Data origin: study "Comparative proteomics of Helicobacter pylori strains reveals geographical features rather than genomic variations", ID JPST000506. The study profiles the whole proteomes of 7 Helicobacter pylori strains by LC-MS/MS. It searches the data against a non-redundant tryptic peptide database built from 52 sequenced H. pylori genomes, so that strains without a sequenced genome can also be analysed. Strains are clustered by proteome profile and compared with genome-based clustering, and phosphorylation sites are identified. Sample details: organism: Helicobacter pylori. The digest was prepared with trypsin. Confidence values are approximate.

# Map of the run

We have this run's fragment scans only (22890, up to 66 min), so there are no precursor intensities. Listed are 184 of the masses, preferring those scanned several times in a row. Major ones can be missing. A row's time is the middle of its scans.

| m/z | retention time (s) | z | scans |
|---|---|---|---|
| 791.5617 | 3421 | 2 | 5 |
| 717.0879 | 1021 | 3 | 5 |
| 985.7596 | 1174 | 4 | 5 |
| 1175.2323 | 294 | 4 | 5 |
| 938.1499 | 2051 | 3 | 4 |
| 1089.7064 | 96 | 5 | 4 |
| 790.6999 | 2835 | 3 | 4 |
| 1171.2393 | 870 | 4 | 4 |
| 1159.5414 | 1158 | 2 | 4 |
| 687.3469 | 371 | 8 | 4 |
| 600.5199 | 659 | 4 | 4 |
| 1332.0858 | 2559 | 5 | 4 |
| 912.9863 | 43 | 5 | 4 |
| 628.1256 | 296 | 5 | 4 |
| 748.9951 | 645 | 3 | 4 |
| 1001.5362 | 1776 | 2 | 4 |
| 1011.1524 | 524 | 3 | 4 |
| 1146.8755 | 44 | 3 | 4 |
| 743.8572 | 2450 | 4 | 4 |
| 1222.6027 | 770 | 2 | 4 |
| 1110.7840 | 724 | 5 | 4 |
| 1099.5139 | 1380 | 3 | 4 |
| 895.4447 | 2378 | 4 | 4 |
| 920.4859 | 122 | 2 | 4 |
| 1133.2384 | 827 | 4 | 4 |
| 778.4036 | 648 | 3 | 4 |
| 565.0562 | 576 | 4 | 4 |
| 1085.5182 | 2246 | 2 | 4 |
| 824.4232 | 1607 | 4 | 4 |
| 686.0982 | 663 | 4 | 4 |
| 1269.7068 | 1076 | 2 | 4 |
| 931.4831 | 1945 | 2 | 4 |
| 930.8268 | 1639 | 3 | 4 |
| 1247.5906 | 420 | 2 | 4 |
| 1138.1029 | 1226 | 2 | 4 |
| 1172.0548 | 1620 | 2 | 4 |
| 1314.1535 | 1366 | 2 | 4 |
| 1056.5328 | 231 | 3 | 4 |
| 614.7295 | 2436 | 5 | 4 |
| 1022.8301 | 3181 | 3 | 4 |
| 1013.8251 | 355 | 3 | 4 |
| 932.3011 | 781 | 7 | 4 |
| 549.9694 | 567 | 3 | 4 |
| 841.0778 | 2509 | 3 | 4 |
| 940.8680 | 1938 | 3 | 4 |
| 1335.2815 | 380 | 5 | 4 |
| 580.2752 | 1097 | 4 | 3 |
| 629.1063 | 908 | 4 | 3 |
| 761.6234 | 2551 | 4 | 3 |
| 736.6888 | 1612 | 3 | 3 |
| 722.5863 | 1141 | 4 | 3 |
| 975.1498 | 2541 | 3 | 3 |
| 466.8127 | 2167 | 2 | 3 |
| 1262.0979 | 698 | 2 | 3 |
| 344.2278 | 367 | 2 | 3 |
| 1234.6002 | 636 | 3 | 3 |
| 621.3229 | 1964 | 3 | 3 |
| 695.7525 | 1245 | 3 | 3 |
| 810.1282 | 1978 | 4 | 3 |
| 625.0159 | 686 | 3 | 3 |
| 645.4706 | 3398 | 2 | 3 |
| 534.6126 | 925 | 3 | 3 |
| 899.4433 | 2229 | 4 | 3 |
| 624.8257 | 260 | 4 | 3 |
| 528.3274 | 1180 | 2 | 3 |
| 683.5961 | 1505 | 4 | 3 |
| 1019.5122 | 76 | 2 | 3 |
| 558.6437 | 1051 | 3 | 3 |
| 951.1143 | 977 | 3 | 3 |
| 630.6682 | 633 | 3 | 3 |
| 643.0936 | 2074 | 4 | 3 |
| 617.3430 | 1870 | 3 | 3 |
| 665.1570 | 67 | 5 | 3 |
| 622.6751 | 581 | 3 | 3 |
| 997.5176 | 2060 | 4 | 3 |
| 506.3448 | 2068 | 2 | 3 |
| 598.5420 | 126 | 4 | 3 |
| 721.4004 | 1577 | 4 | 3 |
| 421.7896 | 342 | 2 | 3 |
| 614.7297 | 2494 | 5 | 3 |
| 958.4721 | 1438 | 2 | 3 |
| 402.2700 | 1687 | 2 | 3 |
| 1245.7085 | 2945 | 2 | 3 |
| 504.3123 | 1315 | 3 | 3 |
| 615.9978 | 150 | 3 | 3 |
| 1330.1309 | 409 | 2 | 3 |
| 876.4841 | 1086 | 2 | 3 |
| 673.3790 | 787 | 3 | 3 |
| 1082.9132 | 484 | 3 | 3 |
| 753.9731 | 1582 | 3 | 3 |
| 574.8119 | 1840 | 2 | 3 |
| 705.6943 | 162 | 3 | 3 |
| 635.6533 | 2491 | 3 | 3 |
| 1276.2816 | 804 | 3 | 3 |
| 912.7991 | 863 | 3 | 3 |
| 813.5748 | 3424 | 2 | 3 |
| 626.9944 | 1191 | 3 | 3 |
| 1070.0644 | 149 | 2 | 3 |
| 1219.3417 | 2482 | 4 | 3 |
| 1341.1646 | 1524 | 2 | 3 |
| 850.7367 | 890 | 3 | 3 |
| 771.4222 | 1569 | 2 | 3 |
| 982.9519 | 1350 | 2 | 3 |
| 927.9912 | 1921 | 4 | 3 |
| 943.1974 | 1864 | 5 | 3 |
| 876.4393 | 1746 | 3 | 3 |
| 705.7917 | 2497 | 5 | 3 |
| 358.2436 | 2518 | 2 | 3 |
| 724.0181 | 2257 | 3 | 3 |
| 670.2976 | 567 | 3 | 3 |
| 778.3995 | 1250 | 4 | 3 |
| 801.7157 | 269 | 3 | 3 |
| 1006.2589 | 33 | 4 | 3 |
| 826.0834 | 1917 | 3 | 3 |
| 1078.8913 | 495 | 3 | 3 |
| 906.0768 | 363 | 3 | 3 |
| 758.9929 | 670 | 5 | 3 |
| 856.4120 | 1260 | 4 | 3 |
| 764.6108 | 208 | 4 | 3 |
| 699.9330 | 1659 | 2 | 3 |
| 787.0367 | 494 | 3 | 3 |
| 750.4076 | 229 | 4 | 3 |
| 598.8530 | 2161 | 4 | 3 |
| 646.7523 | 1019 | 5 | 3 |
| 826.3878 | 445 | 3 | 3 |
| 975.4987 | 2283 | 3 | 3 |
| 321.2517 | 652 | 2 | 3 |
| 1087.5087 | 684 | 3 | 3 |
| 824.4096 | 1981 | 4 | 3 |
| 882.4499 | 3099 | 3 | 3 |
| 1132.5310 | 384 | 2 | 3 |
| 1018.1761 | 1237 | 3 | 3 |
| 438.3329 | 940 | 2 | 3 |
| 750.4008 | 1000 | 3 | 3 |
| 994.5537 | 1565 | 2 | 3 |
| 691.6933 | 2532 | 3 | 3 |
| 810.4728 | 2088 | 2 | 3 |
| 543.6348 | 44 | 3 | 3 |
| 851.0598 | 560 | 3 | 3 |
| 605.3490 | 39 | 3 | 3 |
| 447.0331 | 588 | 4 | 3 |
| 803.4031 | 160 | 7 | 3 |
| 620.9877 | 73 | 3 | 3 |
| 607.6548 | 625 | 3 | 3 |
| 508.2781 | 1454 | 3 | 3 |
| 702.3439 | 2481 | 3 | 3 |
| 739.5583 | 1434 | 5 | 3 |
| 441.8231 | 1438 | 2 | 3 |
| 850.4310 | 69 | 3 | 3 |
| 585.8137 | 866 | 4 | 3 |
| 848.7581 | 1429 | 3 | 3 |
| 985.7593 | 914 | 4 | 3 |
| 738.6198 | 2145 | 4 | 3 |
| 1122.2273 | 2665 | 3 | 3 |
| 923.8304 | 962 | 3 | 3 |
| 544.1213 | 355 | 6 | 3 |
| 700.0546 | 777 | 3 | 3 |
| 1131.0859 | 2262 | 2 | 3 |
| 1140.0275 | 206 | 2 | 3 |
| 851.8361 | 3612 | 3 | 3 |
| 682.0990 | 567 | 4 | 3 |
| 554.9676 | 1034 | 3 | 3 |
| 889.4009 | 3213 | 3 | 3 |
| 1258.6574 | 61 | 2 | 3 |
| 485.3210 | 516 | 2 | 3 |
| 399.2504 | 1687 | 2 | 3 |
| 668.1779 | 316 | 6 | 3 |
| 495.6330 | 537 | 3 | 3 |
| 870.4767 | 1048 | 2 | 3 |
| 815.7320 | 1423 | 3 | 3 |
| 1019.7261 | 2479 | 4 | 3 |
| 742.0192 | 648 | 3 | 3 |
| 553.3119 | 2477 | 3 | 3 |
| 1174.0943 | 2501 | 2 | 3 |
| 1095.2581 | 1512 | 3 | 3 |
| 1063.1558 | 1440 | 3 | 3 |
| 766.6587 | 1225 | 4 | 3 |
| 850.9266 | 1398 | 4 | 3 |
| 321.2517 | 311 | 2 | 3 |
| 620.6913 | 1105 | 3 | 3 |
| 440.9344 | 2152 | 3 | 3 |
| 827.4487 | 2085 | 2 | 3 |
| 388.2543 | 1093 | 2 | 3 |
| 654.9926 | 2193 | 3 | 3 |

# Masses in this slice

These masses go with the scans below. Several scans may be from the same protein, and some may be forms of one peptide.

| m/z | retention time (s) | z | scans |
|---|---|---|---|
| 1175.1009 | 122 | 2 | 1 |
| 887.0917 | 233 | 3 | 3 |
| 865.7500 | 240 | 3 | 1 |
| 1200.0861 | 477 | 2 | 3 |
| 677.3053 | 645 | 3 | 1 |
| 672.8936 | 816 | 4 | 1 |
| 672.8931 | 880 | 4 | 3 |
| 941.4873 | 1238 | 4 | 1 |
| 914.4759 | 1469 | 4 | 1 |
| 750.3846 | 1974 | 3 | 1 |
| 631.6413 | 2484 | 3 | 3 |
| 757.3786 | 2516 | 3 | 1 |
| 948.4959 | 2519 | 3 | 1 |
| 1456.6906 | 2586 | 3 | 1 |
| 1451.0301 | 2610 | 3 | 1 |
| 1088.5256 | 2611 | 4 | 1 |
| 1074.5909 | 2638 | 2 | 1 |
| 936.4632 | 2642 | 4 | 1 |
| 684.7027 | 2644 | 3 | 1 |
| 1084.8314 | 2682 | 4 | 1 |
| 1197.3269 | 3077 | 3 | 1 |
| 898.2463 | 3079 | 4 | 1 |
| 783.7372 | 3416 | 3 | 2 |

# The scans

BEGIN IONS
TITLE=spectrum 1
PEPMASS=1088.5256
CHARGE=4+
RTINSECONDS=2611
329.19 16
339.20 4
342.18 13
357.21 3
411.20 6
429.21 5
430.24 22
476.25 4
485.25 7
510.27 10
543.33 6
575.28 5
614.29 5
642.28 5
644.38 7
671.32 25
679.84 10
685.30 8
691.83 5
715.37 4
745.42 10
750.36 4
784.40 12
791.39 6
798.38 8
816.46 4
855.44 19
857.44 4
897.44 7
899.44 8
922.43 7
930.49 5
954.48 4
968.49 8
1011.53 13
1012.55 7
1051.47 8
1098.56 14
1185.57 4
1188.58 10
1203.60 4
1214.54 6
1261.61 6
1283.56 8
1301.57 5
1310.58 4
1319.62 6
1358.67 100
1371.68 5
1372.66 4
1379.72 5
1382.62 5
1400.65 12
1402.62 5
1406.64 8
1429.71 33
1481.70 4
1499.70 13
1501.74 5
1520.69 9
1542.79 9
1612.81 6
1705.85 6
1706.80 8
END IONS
Candidate peptides:
- KLEEYGAMEYSVVINASASDSAAMQYLAPYSGVAIGEYFR (confidence 99%)
From: a variant or close relative of ATP synthase subunit alpha (atpA, P55987)
Peak annotations: 476.25 (int. QYLA), 485.25 (y3), 575.28 (int. PYSGVA), 614.29 (y4), 642.28 (b11-H2O++), 671.32 (y5), 679.84 (y12++), 691.83 (b12-H2O++), 715.37 (y13++), 750.36 (b13++), 784.40 (y6), 791.39 (b7), 798.38 (b14-NH3++), 855.44 (y7), 899.44 (b16++), 922.43 (b8), 1011.53 (y9), 1051.47 (b9), 1098.56 (y10), 1214.54 (b10), 1261.61 (y11), 1283.56 (b11-H2O), 1301.57 (b11), 1358.67 (y12), 1382.62 (b12-H2O), 1400.65 (b12), 1429.71 (y13), 1481.70 (b13-H2O), 1499.70 (b13), 1542.79 (y14), 1612.81 (b14), 1705.85 (y15), 1706.80 (y32-NH3++)

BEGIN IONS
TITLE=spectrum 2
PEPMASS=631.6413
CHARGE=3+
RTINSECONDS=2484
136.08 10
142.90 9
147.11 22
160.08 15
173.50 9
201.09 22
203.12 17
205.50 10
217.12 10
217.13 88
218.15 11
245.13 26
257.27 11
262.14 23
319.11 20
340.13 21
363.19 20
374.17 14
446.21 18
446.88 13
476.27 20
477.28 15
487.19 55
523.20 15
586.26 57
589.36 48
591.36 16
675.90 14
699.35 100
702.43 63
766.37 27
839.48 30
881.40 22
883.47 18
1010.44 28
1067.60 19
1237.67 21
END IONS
Candidate peptides:
- DSHFVILAEDGNTFEAK (confidence 99%)
From: a variant or close relative of Thioredoxin reductase (trxB, P56431)
Peak annotations: 147.11 (y1), 218.15 (y2), 340.13 (b3), 487.19 (b4), 586.26 (b5), 699.35 (b6), 766.37 (y7), 881.40 (y8), 883.47 (b8), 1010.44 (y9)

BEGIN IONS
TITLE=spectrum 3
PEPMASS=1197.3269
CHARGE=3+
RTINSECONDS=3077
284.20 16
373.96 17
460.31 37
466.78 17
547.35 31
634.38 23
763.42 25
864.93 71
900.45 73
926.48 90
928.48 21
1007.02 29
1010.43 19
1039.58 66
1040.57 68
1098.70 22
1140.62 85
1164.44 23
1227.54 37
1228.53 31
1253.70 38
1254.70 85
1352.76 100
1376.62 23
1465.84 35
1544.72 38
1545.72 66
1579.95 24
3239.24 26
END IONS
Candidate peptides: no confident match

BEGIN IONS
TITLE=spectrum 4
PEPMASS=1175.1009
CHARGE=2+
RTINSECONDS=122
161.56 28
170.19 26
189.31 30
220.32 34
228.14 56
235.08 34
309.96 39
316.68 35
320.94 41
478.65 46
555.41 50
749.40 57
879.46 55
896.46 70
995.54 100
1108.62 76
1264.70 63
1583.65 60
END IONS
Candidate peptides:
- GVAANLEEDSVGVIVFGFGNNIK (confidence 90%)
From: ATP synthase subunit alpha (atpA, P55987)
Peak annotations: 228.14 (b3), 749.40 (y7), 896.46 (y8), 995.54 (y9), 1108.62 (y10), 1264.70 (y12)

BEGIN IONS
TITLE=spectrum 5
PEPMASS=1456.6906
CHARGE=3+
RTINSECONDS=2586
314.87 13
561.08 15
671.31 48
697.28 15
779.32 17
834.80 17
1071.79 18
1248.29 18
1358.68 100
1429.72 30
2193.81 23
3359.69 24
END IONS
Candidate peptides:
- KLEEYGAM(+15.99)EYSVVINASASDSAAMQYLAPYSGVAIGEYFR selected as M+1 (confidence 30%)
- KLEEYGAMEYSVVINASASDSAAM(+15.99)QYLAPYSGVAIGEYFR selected as M+1 (confidence 25%)
- other (confidence 45%)
From: a variant or close relative of ATP synthase subunit alpha (atpA, P55987), if the peptide is right
Peak annotations, taking the likeliest candidate: 671.31 (y5), 1358.68 (y12), 1429.72 (y13)

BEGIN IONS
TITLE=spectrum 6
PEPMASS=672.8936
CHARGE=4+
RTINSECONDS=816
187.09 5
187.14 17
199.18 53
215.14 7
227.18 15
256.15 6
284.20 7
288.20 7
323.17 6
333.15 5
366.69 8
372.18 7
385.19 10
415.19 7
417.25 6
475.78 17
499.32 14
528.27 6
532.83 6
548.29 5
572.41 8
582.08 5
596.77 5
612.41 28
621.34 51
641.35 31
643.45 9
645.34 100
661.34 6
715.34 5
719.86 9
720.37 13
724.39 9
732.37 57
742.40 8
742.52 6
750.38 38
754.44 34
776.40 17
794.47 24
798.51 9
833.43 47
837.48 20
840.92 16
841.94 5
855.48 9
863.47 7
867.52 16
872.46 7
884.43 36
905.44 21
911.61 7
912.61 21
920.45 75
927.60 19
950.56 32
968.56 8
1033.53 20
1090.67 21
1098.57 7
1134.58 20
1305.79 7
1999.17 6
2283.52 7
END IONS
Candidate peptides:
- KASLVIWTTTPWTLYANVAIALKK (confidence 90%)
From: Isoleucine--tRNA ligase (ileS, P56456)
Peak annotations: 499.32 (b5), 572.41 (y5), 612.41 (b6), 643.45 (y6), 742.52 (y7), 794.47 (y14++), 927.60 (y9), 1090.67 (y10)

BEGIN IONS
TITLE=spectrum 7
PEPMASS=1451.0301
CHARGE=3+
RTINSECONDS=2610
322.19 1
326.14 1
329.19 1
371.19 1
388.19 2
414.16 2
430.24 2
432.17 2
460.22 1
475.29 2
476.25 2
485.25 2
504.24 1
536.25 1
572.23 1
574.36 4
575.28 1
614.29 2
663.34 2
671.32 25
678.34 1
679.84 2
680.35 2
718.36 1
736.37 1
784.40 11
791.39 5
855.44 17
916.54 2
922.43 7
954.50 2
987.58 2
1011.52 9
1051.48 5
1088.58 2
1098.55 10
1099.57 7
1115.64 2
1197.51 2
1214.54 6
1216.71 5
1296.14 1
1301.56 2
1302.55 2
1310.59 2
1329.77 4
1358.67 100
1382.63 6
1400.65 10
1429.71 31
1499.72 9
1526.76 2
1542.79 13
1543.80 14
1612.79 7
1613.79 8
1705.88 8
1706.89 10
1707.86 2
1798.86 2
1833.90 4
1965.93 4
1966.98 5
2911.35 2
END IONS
Same neutral mass as scan 1, at another charge and at about the same time. The peaks in common include that scan's y7, y9, y10, y12, y12++, y13, y14 and y15.
Candidate peptides:
- KLEEYGAMEYSVVINASASDSAAMQYLAPYSGVAIGEYFR (confidence 99%)
From: a variant or close relative of ATP synthase subunit alpha (atpA, P55987)
Peak annotations: 322.19 (y2), 371.19 (int. AIGE), 476.25 (int. QYLA), 485.25 (y3), 575.28 (int. PYSGVA), 614.29 (y4), 663.34 (b5), 671.32 (y5), 679.84 (y12++), 680.35 (y12++ isotope), 784.40 (y6), 791.39 (b7), 855.44 (y7), 922.43 (b8), 954.50 (y8), 1011.52 (y9), 1051.48 (b9), 1098.55 (y10), 1197.51 (b10-NH3), 1214.54 (b10), 1301.56 (b11), 1358.67 (y12), 1382.63 (b12-H2O), 1400.65 (b12), 1429.71 (y13), 1499.72 (b13), 1542.79 (y14), 1543.80 (y14 isotope), 1612.79 (b14), 1613.79 (b14 isotope), 1705.88 (y15), 1833.90 (y16)

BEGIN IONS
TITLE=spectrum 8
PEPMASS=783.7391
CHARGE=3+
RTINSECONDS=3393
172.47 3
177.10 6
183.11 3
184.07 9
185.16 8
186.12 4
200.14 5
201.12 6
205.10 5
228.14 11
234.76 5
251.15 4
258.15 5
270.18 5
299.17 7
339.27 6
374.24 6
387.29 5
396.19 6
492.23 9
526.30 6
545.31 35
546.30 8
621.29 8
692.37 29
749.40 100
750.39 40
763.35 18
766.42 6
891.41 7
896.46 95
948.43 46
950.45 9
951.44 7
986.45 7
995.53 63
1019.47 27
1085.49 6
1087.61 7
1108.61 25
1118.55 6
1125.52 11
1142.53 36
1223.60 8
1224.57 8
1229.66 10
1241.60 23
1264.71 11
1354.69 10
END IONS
Same neutral mass as scan 4, in a different charge state, but 55 min later. Shared peaks include scan 4's b3, y7, y8, y9, y10 and y12.
Candidate peptides:
- GVAANLEEDSVGVIVFGFGNNIK (confidence 99%)
From: ATP synthase subunit alpha (atpA, P55987)
Peak annotations: 177.10 (int. FG-CO), 200.14 (a3), 205.10 (int. FG), 228.14 (b3), 270.18 (int. GVI), 299.17 (b4), 374.24 (y3), 396.19 (b5-NH3), 526.30 (b6), 545.31 (y5), 546.30 (y10-NH3++), 692.37 (y6), 749.40 (y7), 896.46 (y8), 986.45 (b10), 995.53 (y9), 1108.61 (y10), 1125.52 (b12-NH3), 1142.53 (b12), 1223.60 (b13-H2O), 1224.57 (b13-NH3), 1241.60 (b13), 1264.71 (y12), 1354.69 (b14)

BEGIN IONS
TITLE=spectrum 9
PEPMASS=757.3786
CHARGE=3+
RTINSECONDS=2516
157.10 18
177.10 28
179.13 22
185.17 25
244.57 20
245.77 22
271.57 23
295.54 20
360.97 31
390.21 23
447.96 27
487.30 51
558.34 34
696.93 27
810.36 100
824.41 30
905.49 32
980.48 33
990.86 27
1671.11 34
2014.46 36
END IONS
Candidate peptides: unassigned

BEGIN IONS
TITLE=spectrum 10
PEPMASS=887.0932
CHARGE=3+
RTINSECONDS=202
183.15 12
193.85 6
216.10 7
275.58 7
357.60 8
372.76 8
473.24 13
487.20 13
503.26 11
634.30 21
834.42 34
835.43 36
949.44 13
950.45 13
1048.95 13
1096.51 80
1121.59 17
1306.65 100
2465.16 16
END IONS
Candidate peptides:
- ITNEM(+15.99)FIQMTQPIFDSLMNVDR (confidence 45%)
- ITNEMFIQM(+15.99)TQPIFDSLMNVDR (confidence 45%)
From: Tumor necrosis factor alpha-inducing protein (F7218_05740, A0A7K1P0X1)
Peak annotations, taking the likeliest candidate: 216.10 (int. TN), 473.24 (int. PIFD), 503.26 (y4), 634.30 (y5), 834.42 (y7), 835.43 (y7 isotope), 949.44 (y8), 1096.51 (y9), 1306.65 (y11)

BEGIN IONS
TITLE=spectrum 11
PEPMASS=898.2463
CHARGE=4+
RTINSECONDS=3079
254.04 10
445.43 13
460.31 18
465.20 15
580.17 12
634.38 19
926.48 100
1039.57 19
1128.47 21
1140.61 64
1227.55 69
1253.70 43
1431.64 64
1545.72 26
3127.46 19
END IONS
Candidate peptides:
- (+27.99)-MDFLNDHINVFGLIAALVILVLTIYESSSLIK (confidence 25%)
- other (confidence 75%)
From: Cytochrome c oxidase subunit III (BB451_02585, A0AB73QH60), if the peptide is right
Peak annotations: 460.31 (y4), 634.38 (y6), 926.48 (y8), 1039.57 (y9), 1128.47 (b9), 1140.61 (y10), 1227.55 (b10), 1253.70 (y11), 1431.64 (b12)

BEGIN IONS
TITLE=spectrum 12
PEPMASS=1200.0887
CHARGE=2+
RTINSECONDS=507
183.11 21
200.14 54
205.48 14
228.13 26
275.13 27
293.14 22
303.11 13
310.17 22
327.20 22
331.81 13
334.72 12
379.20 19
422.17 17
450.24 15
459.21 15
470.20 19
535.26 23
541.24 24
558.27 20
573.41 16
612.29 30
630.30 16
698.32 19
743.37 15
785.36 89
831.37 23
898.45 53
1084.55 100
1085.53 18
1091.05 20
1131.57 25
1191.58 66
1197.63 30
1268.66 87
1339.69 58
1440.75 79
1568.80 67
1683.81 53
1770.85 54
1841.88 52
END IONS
Candidate peptides:
- QVVC(+57.02)AASDGATAALSVISYLEHH (confidence 99%)
From: Thioredoxin reductase (trxB, P56431)
Peak annotations: 200.14 (a2), 228.13 (b2), 275.13 (y2-H2O), 293.14 (y2), 303.11 (int. C(+57.02)AA), 310.17 (b3-NH3), 327.20 (b3), 422.17 (y3), 470.20 (b4-NH3), 535.26 (y4), 541.24 (b5-NH3), 558.27 (b5), 612.29 (b6-NH3), 698.32 (y5), 785.36 (y6), 831.37 (b8), 898.45 (y7), 1084.55 (y9), 1191.58 (precursor-NH3++), 1197.63 (y10), 1268.66 (y11), 1339.69 (y12), 1440.75 (y13), 1568.80 (y15), 1683.81 (y16), 1770.85 (y17), 1841.88 (y18)

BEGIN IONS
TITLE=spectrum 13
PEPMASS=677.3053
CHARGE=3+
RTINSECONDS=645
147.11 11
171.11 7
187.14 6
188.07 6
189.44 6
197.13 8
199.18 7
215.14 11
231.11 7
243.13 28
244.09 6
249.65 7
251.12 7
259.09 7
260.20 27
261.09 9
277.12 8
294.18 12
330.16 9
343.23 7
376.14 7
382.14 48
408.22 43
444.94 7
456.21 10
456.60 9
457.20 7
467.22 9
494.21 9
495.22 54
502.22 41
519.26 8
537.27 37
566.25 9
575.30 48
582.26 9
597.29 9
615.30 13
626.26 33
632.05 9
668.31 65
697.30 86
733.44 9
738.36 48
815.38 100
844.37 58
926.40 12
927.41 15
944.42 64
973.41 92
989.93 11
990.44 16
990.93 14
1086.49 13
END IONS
Candidate peptides:
- DEHLMAFELEFMENFK (confidence 99%)
From: Flagellar motor protein (BB413_06225, A0A024C633)
Peak annotations: 147.11 (y1), 215.14 (int. EL-CO), 243.13 (int. EL), 244.09 (int. EN), 261.09 (int. ME), 277.12 (int. FE), 294.18 (y2), 382.14 (b3), 408.22 (y3), 495.22 (b4), 519.26 (y4-H2O), 537.27 (y4), 626.26 (b5), 668.31 (y5), 697.30 (b6), 815.38 (y6), 844.37 (b7), 926.40 (y7-H2O), 944.42 (y7), 973.41 (b8), 1086.49 (b9)

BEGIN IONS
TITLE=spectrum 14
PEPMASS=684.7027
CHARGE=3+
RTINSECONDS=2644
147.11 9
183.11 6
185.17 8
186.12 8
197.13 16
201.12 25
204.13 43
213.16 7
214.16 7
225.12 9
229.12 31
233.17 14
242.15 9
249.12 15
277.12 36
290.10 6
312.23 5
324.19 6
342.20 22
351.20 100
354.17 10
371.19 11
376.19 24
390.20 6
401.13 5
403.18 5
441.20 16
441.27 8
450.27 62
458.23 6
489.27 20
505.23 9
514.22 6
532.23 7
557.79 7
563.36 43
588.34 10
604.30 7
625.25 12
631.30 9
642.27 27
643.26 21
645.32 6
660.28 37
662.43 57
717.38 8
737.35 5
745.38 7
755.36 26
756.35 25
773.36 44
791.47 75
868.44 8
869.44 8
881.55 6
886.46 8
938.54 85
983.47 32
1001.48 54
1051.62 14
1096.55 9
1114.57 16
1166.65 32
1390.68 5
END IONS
Candidate peptides:
- QLESSDLLDLFEVLVFGK (confidence 99%)
From: UPF0174 protein HP_1588 (HP_1588, O26107) (or a close relative)
Peak annotations: 147.11 (y1), 185.17 (int. VL-CO), 186.12 (y2-H2O), 201.12 (int. DL-CO), 204.13 (y2), 213.16 (int. VL), 214.16 (a2), 225.12 (b2-NH3), 229.12 (int. DL), 242.15 (b2), 249.12 (int. FE-CO), 277.12 (int. FE), 290.10 (int. SSD), 312.23 (int. VLV), 342.20 (int. DLL), 351.20 (y3), 354.17 (b3-NH3), 371.19 (b3), 376.19 (int. DLF), 390.20 (int. LFE), 403.18 (int. SSDL), 441.20 (b4-NH3), 441.27 (int. EVLV), 450.27 (y4), 458.23 (b4), 489.27 (int. LDLF), 505.23 (int. DLFE), 563.36 (y5), 642.27 (b6-H2O), 643.26 (b6-NH3), 660.28 (b6), 662.43 (y6), 755.36 (b7-H2O), 791.47 (y7), 868.44 (b8-H2O), 869.44 (b8-H2O isotope), 938.54 (y8), 983.47 (b9-H2O), 1001.48 (b9), 1051.62 (y9), 1096.55 (b10-H2O), 1114.57 (b10), 1166.65 (y10), 1390.68 (b12)

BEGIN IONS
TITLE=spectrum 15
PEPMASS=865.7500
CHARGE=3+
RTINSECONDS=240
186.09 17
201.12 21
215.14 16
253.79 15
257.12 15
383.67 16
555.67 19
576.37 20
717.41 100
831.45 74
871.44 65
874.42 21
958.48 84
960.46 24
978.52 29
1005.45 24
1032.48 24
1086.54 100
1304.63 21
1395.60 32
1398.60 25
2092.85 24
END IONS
Candidate peptides:
- NALRETDTMDTFIQSSWYFLR selected as M+1 (confidence 90%)
From: Leucine--tRNA ligase (leuS, P56457)
Peak annotations: 186.09 (b2), 871.44 (y6), 958.48 (y7), 1032.48 (b9), 1086.54 (y8), 1395.60 (b12)

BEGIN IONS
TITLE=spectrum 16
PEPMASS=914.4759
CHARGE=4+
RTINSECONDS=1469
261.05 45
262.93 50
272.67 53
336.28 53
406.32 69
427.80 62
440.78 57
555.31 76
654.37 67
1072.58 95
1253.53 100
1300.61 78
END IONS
Candidate peptides:
- VAIGDVVIILAYASM(+15.99)NEDEINAHKPC(+57.02)IVLVDEK (confidence 60%)
- other (confidence 40%)
From: Aspartate 1-decarboxylase (panD, A0A1Q9JAQ9), if the peptide is right
Peak annotations: 555.31 (b6), 654.37 (b7), 1072.58 (y9)

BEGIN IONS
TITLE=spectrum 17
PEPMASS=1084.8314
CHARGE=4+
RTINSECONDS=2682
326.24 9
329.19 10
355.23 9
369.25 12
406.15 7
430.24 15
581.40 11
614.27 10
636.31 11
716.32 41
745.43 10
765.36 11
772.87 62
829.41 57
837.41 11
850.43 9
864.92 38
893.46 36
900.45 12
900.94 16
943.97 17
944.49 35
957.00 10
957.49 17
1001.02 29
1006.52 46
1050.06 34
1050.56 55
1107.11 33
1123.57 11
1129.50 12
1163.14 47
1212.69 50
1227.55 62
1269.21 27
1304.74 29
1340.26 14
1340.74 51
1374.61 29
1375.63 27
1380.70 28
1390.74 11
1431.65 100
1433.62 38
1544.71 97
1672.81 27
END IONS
Candidate peptides: no peptide assigned

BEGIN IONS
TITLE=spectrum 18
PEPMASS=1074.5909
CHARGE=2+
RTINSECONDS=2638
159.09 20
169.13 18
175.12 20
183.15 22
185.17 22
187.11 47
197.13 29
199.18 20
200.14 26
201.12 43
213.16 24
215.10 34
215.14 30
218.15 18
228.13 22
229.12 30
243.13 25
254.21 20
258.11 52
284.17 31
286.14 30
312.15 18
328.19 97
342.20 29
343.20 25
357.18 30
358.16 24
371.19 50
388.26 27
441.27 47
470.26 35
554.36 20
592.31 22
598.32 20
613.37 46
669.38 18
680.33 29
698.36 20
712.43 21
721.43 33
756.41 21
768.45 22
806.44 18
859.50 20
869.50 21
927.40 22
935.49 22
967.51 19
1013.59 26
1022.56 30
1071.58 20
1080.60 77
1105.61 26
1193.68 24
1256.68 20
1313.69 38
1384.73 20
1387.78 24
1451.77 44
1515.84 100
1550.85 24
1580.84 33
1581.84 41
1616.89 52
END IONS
Candidate peptides:
- ALGENLVEELLM(+15.99)VSFVGIAK (confidence 45%)
- ALGENLVEELLM(+15.99)VSFVGLAK (confidence 45%)
From: a variant or close relative of Isoleucine--tRNA ligase (ileS, P56456)
Peak annotations, taking the likeliest candidate: 200.14 (y2-H2O), 201.12 (y2-NH3), 218.15 (y2), 343.20 (a4), 371.19 (b4), 388.26 (y4), 598.32 (b6), 721.43 (y7), 967.51 (y9), 1080.60 (y10), 1193.68 (y11), 1387.78 (y13-CH4SO), 1451.77 (y13), 1550.85 (y14)

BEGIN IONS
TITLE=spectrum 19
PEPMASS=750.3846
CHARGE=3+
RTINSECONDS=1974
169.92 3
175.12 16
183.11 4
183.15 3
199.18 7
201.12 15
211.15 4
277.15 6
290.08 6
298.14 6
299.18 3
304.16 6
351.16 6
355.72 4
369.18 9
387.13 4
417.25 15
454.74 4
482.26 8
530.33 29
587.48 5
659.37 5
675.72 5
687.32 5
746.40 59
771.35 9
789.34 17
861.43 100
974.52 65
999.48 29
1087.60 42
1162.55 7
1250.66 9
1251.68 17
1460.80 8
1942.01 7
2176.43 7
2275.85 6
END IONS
Candidate peptides:
- EVSAIC(+57.02)EPLYLIDSELLER (confidence 50%)
- EVSALC(+57.02)EPLYLIDSELLER (confidence 50%)
From: 4-hydroxythreonine-4-phosphate dehydrogenase (pdxA, A0A2A6U462)
Peak annotations, taking the likeliest candidate: 175.12 (y1), 183.15 (int. PL-CO), 201.12 (a2), 211.15 (int. PL), 277.15 (int. LY), 290.08 (int. C(+57.02)E), 298.14 (b3-H2O), 304.16 (y2), 369.18 (b4-H2O), 387.13 (int. C(+57.02)EP), 417.25 (y3), 482.26 (b5-H2O), 530.33 (y4), 659.37 (y5), 746.40 (y6), 771.35 (b7-H2O), 789.34 (b7), 861.43 (y7), 974.52 (y8), 999.48 (b9), 1087.60 (y9), 1162.55 (b10), 1250.66 (y10), 1460.80 (y12)

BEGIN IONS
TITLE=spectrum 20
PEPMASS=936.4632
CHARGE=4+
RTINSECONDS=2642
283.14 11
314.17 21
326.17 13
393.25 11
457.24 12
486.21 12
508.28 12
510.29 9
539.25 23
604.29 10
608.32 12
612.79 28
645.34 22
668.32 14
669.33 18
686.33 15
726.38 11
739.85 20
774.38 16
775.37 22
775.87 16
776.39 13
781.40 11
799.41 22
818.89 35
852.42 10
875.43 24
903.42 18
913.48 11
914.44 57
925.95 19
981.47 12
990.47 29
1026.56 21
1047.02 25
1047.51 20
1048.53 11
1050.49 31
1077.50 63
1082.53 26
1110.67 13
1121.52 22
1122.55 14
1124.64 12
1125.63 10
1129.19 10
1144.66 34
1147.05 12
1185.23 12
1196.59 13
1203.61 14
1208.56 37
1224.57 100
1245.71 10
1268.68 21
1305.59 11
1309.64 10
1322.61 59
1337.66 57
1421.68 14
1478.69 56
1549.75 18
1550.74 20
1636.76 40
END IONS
Candidate peptides: not identified

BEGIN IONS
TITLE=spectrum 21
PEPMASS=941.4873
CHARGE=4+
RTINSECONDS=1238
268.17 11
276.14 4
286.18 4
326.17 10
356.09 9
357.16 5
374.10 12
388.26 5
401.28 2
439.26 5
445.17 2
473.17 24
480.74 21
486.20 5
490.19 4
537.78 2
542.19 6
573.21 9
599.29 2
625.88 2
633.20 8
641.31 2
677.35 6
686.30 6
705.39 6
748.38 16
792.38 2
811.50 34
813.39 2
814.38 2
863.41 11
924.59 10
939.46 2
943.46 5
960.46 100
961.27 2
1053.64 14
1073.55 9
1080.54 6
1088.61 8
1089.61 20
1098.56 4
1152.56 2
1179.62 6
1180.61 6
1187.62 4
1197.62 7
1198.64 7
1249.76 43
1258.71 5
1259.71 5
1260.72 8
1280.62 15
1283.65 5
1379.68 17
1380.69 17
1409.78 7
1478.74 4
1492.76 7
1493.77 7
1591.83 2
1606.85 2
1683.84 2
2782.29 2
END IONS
Candidate peptides:
- VSVVFQSFGFVPIETPHLEYAQTLLPDASSDIQK (confidence 90%)
From: Histidine--tRNA ligase (hisS, P56455)
Peak annotations: 268.17 (b3-H2O), 286.18 (b3), 326.17 (int. LPD), 388.26 (y3), 439.26 (int. VPIE), 480.74 (y9++), 573.21 (int. PDASSD), 677.35 (y6), 748.38 (y7), 863.41 (y8), 960.46 (y9), 1073.55 (y10), 1080.54 (b10-H2O), 1098.56 (b10), 1179.62 (b11-H2O), 1180.61 (b11-NH3), 1283.65 (y23++)

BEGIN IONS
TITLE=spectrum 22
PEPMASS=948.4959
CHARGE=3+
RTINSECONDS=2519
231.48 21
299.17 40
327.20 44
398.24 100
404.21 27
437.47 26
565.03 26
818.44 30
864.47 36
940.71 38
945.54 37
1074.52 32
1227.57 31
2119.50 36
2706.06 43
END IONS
Candidate peptides:
- VLNALGEPIDGKGEIETNEFSLIEQK (confidence 60%)
- other (confidence 40%)
From: ATP synthase subunit alpha (atpA, P55987), if the peptide is right
Peak annotations: 299.17 (int. LNA), 327.20 (b3), 398.24 (b4), 404.21 (y3), 818.44 (b16++), 864.47 (y7)

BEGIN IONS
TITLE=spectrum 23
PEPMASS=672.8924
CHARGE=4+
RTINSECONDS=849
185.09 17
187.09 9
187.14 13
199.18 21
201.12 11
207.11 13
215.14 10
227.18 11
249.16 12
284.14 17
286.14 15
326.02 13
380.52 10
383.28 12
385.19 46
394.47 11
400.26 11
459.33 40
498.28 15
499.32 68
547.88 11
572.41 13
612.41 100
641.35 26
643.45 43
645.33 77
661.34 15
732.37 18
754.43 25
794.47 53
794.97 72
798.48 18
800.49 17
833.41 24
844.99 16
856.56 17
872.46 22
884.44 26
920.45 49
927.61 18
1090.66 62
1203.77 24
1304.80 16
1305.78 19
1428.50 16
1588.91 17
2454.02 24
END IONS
The same precursor as scan 6. Recurring here: scan 6's b5, b6, y5, y6, y9, y10 and y14++.
Candidate peptides:
- KASLVIWTTTPWTLYANVAIALKK (confidence 99%)
From: Isoleucine--tRNA ligase (ileS, P56456)
Peak annotations: 187.14 (int. TL-CO), 201.12 (int. SL), 215.14 (int. TL), 284.14 (int. PW), 385.19 (int. TPW), 400.26 (b4), 459.33 (y4), 498.28 (int. PWTL), 499.32 (b5), 572.41 (y5), 612.41 (b6), 643.45 (y6), 732.37 (int. PWTLYA), 794.47 (y14++), 794.97 (y14++ isotope), 798.48 (b7), 844.99 (y15++), 856.56 (y8), 927.61 (y9), 1090.66 (y10), 1304.80 (y12)

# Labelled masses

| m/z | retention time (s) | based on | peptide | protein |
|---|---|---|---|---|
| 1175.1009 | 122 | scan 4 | GVAANLEEDSVGVIVFGFGNNIK | atpA |
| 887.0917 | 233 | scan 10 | ITNEM(+15.99)FIQMTQPIFDSLMNVDR (site uncertain) | Tumor necrosis factor alpha-inducing protein (A0A7K1P0X1) |
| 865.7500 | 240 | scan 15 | NALRETDTMDTFIQSSWYFLR selected as M+1 | leuS |
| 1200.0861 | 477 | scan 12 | QVVC(+57.02)AASDGATAALSVISYLEHH | trxB |
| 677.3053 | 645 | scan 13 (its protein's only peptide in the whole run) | DEHLMAFELEFMENFK | Flagellar motor protein (A0A024C633) (rests on one peptide) |
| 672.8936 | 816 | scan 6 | KASLVIWTTTPWTLYANVAIALKK | ileS |
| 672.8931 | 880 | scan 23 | KASLVIWTTTPWTLYANVAIALKK | ileS |
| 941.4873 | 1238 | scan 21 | VSVVFQSFGFVPIETPHLEYAQTLLPDASSDIQK | hisS |
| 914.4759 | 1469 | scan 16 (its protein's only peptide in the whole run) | VAIGDVVIILAYASM(+15.99)NEDEINAHKPC(+57.02)IVLVDEK (uncertain) | panD, if the peptide is right (rests on one peptide) |
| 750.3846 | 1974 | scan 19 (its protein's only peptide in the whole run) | EVSAIC(+57.02)EPLYLIDSELLER (I or L uncertain) | pdxA (rests on one peptide) |
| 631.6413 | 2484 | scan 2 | DSHFVILAEDGNTFEAK | a variant or close relative of trxB |
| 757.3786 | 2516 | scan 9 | no label | - |
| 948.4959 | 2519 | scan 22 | VLNALGEPIDGKGEIETNEFSLIEQK (uncertain) | atpA, if the peptide is right |
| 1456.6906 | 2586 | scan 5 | KLEEYGAM(+15.99)EYSVVINASASDSAAMQYLAPYSGVAIGEYFR selected as M+1 (only a guess) | a variant or close relative of atpA, if the peptide is right |
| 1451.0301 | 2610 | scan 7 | KLEEYGAMEYSVVINASASDSAAMQYLAPYSGVAIGEYFR | a variant or close relative of atpA |
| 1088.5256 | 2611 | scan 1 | KLEEYGAMEYSVVINASASDSAAMQYLAPYSGVAIGEYFR | a variant or close relative of atpA |
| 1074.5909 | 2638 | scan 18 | ALGENLVEELLM(+15.99)VSFVGIAK (I or L uncertain) | a variant or close relative of ileS |
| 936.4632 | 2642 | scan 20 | no label | - |
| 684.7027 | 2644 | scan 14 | QLESSDLLDLFEVLVFGK | HP_1588 (or a close relative) |
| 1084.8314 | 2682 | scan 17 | no label | - |
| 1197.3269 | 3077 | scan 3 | no label | - |
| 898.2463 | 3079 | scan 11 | (+27.99)-MDFLNDHINVFGLIAALVILVLTIYESSSLIK (only a guess) | Cytochrome c oxidase subunit III (A0AB73QH60), if the peptide is right |
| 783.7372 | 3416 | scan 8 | GVAANLEEDSVGVIVFGFGNNIK | atpA |

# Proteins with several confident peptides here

- Scans 1, 4, 7 and 8: 2 peptides of ATP synthase subunit alpha (atpA, P55987) or of its close relatives. Scans 5 and 22 may belong here too.
- Scans 2 and 12: 2 peptides of Thioredoxin reductase (trxB, P56431) or of its close relatives.
- Scans 6, 18 and 23: 2 peptides of Isoleucine--tRNA ligase (ileS, P56456) or of its close relatives.